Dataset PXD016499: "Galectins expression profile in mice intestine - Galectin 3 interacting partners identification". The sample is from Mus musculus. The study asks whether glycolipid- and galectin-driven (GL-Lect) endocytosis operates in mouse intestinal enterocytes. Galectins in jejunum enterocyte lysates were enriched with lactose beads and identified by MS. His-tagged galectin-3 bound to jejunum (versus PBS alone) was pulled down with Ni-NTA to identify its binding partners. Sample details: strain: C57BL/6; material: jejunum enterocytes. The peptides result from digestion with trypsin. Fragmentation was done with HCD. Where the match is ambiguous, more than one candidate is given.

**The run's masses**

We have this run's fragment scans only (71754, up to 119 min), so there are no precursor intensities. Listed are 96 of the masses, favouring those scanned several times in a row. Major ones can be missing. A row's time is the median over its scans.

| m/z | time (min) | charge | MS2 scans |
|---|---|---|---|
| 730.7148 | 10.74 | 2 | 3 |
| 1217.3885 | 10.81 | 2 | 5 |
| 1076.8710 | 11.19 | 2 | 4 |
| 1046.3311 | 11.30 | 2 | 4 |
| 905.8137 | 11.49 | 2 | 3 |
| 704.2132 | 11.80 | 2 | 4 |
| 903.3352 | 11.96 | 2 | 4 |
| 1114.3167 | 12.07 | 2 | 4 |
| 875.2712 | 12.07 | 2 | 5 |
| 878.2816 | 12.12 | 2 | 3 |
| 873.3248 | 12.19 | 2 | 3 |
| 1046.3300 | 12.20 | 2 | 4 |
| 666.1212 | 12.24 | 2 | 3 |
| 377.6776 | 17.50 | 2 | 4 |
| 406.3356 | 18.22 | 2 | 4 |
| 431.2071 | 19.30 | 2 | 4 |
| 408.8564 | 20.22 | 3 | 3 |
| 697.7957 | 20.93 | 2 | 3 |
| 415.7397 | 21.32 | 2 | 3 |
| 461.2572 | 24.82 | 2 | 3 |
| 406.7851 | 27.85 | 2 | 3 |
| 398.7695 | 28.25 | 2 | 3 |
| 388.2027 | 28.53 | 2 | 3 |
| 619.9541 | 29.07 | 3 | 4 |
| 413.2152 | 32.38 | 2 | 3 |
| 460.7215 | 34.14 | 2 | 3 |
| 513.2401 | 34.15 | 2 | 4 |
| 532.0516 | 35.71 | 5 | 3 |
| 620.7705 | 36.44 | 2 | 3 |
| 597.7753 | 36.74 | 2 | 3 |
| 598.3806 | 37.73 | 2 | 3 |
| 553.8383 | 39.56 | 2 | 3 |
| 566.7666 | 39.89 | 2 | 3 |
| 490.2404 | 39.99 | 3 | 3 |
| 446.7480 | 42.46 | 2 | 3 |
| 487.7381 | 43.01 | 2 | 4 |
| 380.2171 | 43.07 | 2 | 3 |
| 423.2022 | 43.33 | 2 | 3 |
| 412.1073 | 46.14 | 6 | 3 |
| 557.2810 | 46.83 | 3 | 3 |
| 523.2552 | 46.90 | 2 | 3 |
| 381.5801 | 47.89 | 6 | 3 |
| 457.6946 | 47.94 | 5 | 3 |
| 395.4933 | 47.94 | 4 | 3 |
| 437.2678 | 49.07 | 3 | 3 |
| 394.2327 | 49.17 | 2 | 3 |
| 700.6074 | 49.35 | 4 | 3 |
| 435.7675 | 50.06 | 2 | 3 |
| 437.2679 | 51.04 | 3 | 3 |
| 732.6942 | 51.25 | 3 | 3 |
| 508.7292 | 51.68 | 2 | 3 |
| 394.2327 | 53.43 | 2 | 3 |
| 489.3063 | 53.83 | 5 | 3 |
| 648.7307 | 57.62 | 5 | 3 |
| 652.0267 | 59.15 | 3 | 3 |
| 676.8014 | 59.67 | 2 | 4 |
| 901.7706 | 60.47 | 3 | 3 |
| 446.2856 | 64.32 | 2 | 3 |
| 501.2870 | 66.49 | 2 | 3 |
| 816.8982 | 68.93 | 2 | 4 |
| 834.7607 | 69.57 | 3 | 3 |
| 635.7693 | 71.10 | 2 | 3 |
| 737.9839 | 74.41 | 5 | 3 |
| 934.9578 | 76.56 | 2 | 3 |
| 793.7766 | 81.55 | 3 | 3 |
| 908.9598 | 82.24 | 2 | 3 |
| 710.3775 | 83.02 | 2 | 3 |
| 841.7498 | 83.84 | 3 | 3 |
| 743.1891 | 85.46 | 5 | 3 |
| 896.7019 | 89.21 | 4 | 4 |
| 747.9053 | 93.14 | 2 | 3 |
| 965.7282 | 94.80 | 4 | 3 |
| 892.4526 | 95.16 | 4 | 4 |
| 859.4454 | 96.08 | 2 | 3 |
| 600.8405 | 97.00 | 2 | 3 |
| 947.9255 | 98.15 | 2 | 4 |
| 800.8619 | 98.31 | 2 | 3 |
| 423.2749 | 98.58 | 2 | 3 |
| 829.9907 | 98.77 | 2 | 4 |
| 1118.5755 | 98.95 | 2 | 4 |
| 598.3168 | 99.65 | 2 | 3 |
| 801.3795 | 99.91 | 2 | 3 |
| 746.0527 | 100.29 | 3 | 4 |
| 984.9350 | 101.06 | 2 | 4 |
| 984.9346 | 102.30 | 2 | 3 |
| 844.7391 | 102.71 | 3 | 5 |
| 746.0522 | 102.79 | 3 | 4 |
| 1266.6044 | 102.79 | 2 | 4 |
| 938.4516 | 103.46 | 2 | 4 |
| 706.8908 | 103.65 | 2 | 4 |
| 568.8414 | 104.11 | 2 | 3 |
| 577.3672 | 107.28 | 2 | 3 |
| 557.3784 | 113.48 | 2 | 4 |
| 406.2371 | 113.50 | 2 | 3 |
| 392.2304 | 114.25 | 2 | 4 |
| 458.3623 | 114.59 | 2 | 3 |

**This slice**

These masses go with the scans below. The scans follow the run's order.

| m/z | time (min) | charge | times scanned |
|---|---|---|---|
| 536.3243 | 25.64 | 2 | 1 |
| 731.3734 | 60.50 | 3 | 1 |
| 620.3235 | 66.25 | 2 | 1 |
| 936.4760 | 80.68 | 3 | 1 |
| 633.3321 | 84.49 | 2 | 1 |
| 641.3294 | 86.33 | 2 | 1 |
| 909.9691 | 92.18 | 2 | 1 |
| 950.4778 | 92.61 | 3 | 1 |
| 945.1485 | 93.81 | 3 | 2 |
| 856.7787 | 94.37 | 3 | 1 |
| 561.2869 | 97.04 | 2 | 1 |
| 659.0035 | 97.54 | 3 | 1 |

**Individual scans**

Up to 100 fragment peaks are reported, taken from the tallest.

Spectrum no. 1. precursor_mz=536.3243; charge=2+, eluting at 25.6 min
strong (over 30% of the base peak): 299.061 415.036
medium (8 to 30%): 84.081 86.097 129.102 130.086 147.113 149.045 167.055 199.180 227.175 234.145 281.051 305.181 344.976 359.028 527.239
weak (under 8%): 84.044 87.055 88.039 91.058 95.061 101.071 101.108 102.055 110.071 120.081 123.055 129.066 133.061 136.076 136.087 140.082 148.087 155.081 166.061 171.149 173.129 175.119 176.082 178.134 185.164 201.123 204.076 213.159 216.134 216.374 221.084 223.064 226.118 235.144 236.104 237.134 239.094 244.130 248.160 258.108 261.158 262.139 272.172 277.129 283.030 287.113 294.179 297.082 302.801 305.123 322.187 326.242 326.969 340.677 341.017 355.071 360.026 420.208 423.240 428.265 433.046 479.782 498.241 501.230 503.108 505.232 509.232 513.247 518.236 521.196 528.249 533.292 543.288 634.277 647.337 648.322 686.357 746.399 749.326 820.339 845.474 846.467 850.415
Peptide: LIVVKQEDK
P(correct): 99%
Peak labels: 84.044 immonium E-H2O, 84.081 immonium K-NH3, 86.097 immonium L/I, 88.039 immonium D, 101.071 immonium Q, 101.108 immonium K, 102.055 immonium E, 129.102 y1-H2O+, 130.086 y1-NH3+, 147.113 y1+, 199.180 a2+, 227.175 b2+, 244.130 y2-H2O+, 262.139 y2+, 326.242 b3+, 423.240 y7++, 479.782 y8++, 501.230 y4-H2O+, 647.337 y5+, 746.399 y6+, 845.474 y7+

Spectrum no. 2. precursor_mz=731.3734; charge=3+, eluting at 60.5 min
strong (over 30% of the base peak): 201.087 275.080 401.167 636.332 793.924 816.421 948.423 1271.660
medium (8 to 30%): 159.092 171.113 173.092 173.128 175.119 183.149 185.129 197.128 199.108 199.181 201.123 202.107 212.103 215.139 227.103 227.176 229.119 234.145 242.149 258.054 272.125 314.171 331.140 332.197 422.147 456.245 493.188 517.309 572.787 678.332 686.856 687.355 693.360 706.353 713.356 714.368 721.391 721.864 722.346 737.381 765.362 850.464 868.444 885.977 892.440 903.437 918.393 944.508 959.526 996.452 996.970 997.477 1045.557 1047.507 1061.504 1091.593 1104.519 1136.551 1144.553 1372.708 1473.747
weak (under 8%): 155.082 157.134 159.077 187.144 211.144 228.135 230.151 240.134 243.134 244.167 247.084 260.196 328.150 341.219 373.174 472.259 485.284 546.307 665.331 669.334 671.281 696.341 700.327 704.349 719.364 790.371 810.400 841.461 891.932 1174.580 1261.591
Peptide: NC(cam)FALLTTPETKPSDTQIR
P(correct): 99%
Peak labels: 175.119 y1+, 247.084 a2+, 258.054 b2-NH3+, 275.080 b2+, 328.150 int TPE, 332.197 int FAL, 401.167 int PSDT, 422.147 b3+, 456.245 int PETK, 493.188 b4+, 517.309 y4+, 636.332 y11++, 686.856 y12++, 687.355 y12++ M+1, 693.360 y18+++, 737.381 b13++, 793.924 y14++, 816.421 y7+, 841.461 y15-H2O++, 850.464 y15++, 885.977 y16++, 903.437 b8-H2O+, 944.508 y8+, 959.526 y17++, 1045.557 y9+, 1271.660 y11+, 1372.708 y12+, 1473.747 b13+

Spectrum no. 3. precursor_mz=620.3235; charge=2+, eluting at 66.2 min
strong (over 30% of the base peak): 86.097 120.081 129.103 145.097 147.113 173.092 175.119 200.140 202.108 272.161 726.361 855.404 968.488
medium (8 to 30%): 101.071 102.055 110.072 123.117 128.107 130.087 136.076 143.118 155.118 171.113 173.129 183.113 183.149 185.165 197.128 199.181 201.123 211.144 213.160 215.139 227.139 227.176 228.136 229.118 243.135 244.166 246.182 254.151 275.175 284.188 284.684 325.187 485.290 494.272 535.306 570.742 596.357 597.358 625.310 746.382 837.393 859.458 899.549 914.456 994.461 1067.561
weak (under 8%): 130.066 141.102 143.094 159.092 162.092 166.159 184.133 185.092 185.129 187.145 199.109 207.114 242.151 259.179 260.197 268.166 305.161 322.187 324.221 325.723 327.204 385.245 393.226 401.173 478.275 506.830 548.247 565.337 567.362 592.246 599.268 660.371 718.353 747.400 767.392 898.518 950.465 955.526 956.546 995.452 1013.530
Peptide: TAVLETMTAFR
P(correct): 99%
Peak labels: 86.097 immonium L/I, 102.055 immonium E, 120.081 immonium F, 143.118 int AV-CO, 145.097 a2+, 171.113 int AV, 173.092 b2+, 175.119 y1+, 185.165 int VL-CO, 213.160 int VL, 215.139 int LE-CO, 243.135 int LE, 244.166 a3+, 254.151 b3-H2O+, 272.161 b3+, 305.161 y2-NH3+, 322.187 y2+, 385.245 b4+, 393.226 y3+, 494.272 y4+, 625.310 y5+, 726.361 y6+, 746.382 b7+, 837.393 y7-H2O+, 855.404 y7+, 968.488 y8+, 1067.561 y9+

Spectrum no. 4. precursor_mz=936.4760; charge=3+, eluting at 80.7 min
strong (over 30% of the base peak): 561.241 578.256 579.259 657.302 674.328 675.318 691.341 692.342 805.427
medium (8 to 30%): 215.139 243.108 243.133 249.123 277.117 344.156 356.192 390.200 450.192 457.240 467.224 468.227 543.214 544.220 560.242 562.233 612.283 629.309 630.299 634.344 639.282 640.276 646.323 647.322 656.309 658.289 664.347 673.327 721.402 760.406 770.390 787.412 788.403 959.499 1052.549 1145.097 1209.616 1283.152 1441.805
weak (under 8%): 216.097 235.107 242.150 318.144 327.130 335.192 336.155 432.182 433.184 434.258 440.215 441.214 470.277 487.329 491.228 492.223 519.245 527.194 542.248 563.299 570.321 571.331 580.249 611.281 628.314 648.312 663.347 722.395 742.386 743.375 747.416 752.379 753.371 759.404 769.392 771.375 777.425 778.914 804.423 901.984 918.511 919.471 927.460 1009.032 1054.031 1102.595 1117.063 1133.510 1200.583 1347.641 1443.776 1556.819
Peptide: IEFEGQSVDFVDPNKQNLIAEVSTK
P(correct): 99%
Peak labels: 215.139 a2+, 243.133 b2+, 335.192 y3+, 390.200 b3+, 434.258 y4+, 519.245 b4+, 563.299 y5+, 634.344 y6+, 721.402 y13++, 747.416 y7+, 770.390 y14-NH3++, 778.914 y14++, 901.984 y16++, 959.499 y17++, 1009.032 y18++, 1052.549 y19++, 1102.595 y10+, 1145.097 y21++, 1200.583 y22-H2O++, 1209.616 y22++, 1283.152 y23++, 1347.641 y24++, 1441.805 y13+, 1556.819 y14+

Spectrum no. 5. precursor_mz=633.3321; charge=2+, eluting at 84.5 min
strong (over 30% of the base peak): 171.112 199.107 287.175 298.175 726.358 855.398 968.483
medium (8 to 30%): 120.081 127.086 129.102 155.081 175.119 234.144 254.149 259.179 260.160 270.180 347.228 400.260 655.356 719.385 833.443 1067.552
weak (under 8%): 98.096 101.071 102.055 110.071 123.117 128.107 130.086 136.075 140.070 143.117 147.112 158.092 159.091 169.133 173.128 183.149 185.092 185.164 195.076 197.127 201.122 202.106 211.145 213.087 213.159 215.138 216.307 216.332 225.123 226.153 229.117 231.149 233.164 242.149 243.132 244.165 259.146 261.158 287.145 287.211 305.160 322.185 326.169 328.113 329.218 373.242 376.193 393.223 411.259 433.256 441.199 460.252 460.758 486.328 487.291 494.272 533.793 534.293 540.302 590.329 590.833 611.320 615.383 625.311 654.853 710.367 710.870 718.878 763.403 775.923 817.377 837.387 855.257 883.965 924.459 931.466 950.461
Against scan 3, the neutral mass is about 26.02 Da heavier. Shared peaks include that scan's y2+, y3+, y4+, y5+, y6+, y7+, y8+ and y9+. Shifted by that mass: scan 3's b2+ to 199.107, b3+ to 298.175, b4+ to 411.259.
Peptide: (+26)-TAVLETMTAFR
P(correct): 85%
Peak labels: 102.055 immonium E, 120.081 immonium F, 158.092 y1-NH3+, 171.112 a2+, 175.119 y1+, 185.164 int VL-CO, 199.107 b2+, 213.159 int VL, 215.138 int LE-CO, 225.123 int LE-H2O, 243.132 int LE, 270.180 a3+, 298.175 b3+, 305.160 y2-NH3+, 322.185 y2+, 376.193 y3-NH3+, 393.223 y3+, 411.259 b4+, 494.272 y4+, 540.302 b5+, 625.311 y5+, 726.358 y6+, 837.387 y7-H2O+, 855.398 y7+, 968.483 y8+, 1067.552 y9+

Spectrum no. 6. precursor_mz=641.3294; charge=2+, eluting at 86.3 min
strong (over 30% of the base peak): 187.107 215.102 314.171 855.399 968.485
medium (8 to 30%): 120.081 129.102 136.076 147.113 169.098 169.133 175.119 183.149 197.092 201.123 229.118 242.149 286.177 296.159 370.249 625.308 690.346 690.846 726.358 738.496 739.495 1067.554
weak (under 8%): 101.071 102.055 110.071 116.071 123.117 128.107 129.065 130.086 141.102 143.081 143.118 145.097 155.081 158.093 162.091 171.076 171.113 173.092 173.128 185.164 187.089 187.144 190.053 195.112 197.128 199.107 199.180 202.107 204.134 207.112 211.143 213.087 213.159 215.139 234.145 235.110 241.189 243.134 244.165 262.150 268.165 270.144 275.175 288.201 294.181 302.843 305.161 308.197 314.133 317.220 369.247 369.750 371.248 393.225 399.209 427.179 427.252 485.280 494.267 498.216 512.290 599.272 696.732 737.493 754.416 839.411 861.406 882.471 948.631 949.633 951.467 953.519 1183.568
Against scan 3, the neutral mass is about 42.01 Da heavier. Shared peaks include that scan's y1+, y3+, y4+, y5+, y6+, y7+, y8+ and y9+. Moved by the same mass: scan 3's b2+ to 215.102, b3+ to 314.171, b4+ to 427.252.
Peptide: (ac)-TAVLETMTAFR
P(correct): 75%
Peak labels: 102.055 immonium E, 116.071 a1+, 120.081 immonium F, 143.118 int AV-CO, 145.097 int TA-CO, 155.081 int TA-H2O, 158.093 y1-NH3+, 171.113 int AV, 173.092 int TA, 175.119 y1+, 185.164 int VL-CO, 187.107 a2+, 197.092 b2-H2O+, 213.159 int VL, 215.102 b2+, 215.139 int LE-CO, 243.134 int LE, 286.177 a3+, 296.159 b3-H2O+, 305.161 y2-NH3+, 314.171 b3+, 393.225 y3+, 427.252 b4+, 494.267 y4+, 625.308 y5+, 726.358 y6+, 855.399 y7+, 951.467 y8-NH3+, 968.485 y8+, 1067.554 y9+

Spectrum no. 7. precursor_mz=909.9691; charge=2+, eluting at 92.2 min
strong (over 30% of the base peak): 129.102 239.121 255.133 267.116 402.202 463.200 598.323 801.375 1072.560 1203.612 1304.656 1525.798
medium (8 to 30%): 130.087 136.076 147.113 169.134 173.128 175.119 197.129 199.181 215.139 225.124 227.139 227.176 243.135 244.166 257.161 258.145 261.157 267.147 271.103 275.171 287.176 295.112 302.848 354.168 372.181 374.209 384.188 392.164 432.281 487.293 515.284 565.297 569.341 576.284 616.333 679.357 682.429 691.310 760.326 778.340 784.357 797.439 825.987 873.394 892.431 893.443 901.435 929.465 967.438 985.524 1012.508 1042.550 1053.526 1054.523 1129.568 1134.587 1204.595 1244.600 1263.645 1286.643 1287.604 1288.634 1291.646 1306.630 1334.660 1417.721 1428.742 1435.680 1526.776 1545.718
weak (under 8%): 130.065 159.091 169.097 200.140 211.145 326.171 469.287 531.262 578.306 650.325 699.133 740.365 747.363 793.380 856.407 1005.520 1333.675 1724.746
Peptide: (+26)-LDFLTMSSTDLHTALK
P(correct): 90%
Peak labels: 129.102 y1-H2O+, 130.087 y1-NH3+, 147.113 y1+, 227.139 a2+, 255.133 b2+, 374.209 a3+, 384.188 b3-H2O+, 402.202 b3+, 432.281 y4+, 487.293 a4+, 515.284 b4+, 569.341 y5+, 598.323 b5-H2O+, 616.333 b5+, 682.429 y6+, 747.363 b6+, 797.439 y7+, 985.524 y9+, 1072.560 y10+, 1203.612 y11+, 1286.643 y12-H2O+, 1287.604 y12-NH3+, 1304.656 y12+, 1417.721 y13+

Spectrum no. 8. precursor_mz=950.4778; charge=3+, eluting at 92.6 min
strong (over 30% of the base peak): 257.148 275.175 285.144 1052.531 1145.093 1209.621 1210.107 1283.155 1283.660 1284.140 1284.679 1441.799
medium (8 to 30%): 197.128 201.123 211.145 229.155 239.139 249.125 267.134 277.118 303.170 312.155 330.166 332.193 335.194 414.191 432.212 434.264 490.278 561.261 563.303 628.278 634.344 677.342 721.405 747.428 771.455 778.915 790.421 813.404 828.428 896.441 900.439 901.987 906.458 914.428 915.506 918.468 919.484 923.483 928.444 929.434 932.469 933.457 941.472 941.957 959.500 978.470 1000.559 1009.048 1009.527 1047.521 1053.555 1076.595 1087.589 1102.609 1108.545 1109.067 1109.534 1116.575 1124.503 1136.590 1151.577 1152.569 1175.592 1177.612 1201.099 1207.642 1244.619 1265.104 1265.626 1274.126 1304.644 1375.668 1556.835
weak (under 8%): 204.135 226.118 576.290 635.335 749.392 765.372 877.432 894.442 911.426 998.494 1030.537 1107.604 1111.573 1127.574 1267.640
Relative to scan 4, this peptide measures about 42.01 Da heavier. The peaks in common include scan 4's y14++, y16++, y17++, y18++, y19++, y21++, y22++ and y23++. Shifted by that mass: scan 4's b2+ to 285.144, b3+ to 432.212, b4+ to 561.261.
Peptide: (ac)-IEFEGQSVDFVDPNKQNLIAEVSTK
P(correct): 75%
Peak labels: 249.125 int EF-CO, 257.148 a2+, 267.134 b2-H2O+, 277.118 int EF, 285.144 b2+, 312.155 int VDP, 335.194 y3+, 432.212 b3+, 434.264 y4+, 561.261 b4+, 563.303 y5+, 634.344 y6+, 721.405 y13++, 747.428 y7+, 778.915 y14++, 901.987 y16++, 914.428 b8-H2O+, 929.434 b16-H2O++, 959.500 y17++, 1009.048 y18++, 1052.531 y19++, 1102.609 y10+, 1108.545 b19++, 1116.575 y20++, 1136.590 y21-NH3++, 1145.093 y21++, 1201.099 y22-NH3++, 1209.621 y22++, 1274.126 y23-H2O++, 1283.155 y23++, 1283.660 y23++ M+1, 1441.799 y13+, 1556.835 y14+

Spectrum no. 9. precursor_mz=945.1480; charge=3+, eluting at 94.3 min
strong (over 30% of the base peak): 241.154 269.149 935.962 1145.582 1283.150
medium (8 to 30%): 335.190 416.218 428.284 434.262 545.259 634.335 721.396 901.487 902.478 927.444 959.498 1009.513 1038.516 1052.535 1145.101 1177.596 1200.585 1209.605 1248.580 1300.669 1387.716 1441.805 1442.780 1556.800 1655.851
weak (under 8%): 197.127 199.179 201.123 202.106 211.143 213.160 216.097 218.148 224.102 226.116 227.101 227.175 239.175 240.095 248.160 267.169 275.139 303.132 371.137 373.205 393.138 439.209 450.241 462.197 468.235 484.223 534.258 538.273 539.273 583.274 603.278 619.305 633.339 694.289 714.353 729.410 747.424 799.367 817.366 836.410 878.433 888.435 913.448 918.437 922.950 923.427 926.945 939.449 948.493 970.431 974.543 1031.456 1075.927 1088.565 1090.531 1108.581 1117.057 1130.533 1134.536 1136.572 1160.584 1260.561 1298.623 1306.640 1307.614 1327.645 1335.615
Against scan 4, this peptide measures about 26.02 Da heavier. Recurring here: that scan's y13+, y13++, y14+, y17++, y19++, y21++, y22++ and y23++. Shifted by that mass: that scan's b2+ to 269.149, b3+ to 416.218, b4+ to 545.259.
Peptide: (+26)-IEFEGQSVDFVDPNKQNLIAEVSTK
P(correct): 85%
Peak labels: 199.179 int LI-CO, 216.097 int QS, 227.175 int LI, 241.154 a2+, 248.160 y2+, 269.149 b2+, 335.190 y3+, 416.218 b3+, 434.262 y4+, 462.197 int FEGQ, 545.259 b4+, 634.335 y6+, 721.396 y13++, 729.410 y7-H2O+, 747.424 y7+, 799.367 b7-H2O+, 817.366 b7+, 959.498 y17++, 974.543 y9+, 1031.456 b9+, 1052.535 y19++, 1136.572 y21-NH3++, 1145.101 y21++, 1200.585 b21++, 1209.605 y22++, 1260.561 b11-NH3+, 1283.150 y23++, 1441.805 y13+, 1556.800 y14+

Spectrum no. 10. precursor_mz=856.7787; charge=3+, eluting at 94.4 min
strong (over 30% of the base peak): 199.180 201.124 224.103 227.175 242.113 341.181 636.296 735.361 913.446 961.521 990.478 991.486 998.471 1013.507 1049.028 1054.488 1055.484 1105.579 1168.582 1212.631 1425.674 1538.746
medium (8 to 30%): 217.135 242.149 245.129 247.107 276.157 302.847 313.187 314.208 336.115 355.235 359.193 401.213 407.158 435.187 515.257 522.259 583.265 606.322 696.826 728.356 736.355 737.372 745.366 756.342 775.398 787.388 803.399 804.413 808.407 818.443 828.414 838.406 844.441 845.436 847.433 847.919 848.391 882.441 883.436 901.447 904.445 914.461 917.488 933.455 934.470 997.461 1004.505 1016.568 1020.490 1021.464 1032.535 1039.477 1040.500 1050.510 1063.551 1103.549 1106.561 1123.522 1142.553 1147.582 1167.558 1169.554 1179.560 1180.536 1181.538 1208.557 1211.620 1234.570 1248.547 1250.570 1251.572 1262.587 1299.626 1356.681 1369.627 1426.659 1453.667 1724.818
Peptide: GTTVIASLTSVLYDDKEFLNPER
P(correct): 99%
Peak labels: 242.113 b3-H2O+, 314.208 int TVI, 341.181 b4-H2O+, 359.193 b4+, 401.213 y3+, 515.257 y4+, 775.398 y6+, 904.445 y7+, 913.446 y15++, 1004.505 y17-H2O++, 1013.507 y17++, 1032.535 y8+, 1040.500 y18-NH3++, 1049.028 y18++, 1105.579 y19++, 1147.582 y9+, 1262.587 y10+, 1425.674 y11+, 1538.746 y12+, 1724.818 y14+

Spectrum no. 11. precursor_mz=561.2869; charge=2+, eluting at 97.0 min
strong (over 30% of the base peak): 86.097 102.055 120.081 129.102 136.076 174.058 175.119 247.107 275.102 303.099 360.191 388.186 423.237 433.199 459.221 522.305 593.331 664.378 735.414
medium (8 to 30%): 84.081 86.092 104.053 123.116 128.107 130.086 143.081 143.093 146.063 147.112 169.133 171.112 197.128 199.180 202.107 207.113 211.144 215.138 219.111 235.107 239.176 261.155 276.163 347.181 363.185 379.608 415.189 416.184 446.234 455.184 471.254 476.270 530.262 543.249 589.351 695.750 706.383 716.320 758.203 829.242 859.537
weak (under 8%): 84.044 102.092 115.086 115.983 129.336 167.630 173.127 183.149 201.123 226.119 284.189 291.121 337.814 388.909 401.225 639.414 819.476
Peptide: (ac)-MEIIFGQNK
P(correct): 99%
Peak labels: 84.044 immonium E-H2O, 84.081 immonium K-NH3, 86.097 immonium L/I, 102.055 immonium E, 104.053 immonium M, 120.081 immonium F, 129.102 y1-H2O+, 130.086 y1-NH3+, 146.063 a1+, 147.112 y1+, 174.058 b1+, 261.155 y2+, 275.102 a2+, 303.099 b2+, 388.186 a3+, 416.184 b3+, 446.234 y4+, 706.383 y6+, 819.476 y7+

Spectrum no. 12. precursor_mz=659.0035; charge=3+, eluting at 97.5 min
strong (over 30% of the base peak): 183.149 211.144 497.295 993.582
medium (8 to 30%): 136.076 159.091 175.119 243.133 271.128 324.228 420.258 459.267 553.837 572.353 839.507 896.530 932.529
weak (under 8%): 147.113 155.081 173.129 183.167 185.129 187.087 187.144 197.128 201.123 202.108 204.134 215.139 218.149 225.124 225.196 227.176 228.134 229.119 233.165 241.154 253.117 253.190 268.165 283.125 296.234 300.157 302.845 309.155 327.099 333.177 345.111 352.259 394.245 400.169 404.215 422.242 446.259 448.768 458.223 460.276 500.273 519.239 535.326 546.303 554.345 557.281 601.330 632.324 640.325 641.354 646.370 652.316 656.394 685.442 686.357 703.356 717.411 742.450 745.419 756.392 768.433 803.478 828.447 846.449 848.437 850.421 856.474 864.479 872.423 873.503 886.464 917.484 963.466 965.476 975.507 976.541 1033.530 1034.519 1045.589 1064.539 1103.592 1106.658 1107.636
Peptide: KEELWWWATLLDAEGK
P(correct): 90%
Peak labels: 147.113 y1+, 159.091 immonium W, 204.134 y2+, 333.177 y3+, 404.215 y4+, 500.273 b4+, 519.239 y5+, 632.324 y6+, 686.357 b5+, 745.419 y7+, 828.447 y8-H2O+, 846.449 y8+, 850.421 y14-H2O++, 872.423 b6+, 917.484 y9+, 1103.592 y10+

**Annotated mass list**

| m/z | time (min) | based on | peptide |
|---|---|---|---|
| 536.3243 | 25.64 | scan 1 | LIVVKQEDK |
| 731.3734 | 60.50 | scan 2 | NC(cam)FALLTTPETKPSDTQIR |
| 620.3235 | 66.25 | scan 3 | TAVLETMTAFR |
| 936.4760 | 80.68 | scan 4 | IEFEGQSVDFVDPNKQNLIAEVSTK |
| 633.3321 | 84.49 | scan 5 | (+26)-TAVLETMTAFR |
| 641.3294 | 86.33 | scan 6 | (ac)-TAVLETMTAFR (uncertain) |
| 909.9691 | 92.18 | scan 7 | (+26)-LDFLTMSSTDLHTALK |
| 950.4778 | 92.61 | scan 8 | (ac)-IEFEGQSVDFVDPNKQNLIAEVSTK (uncertain) |
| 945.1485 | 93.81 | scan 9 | (+26)-IEFEGQSVDFVDPNKQNLIAEVSTK |
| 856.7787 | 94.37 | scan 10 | GTTVIASLTSVLYDDKEFLNPER |
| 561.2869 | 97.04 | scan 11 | (ac)-MEIIFGQNK |
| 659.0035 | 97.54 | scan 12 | KEELWWWATLLDAEGK |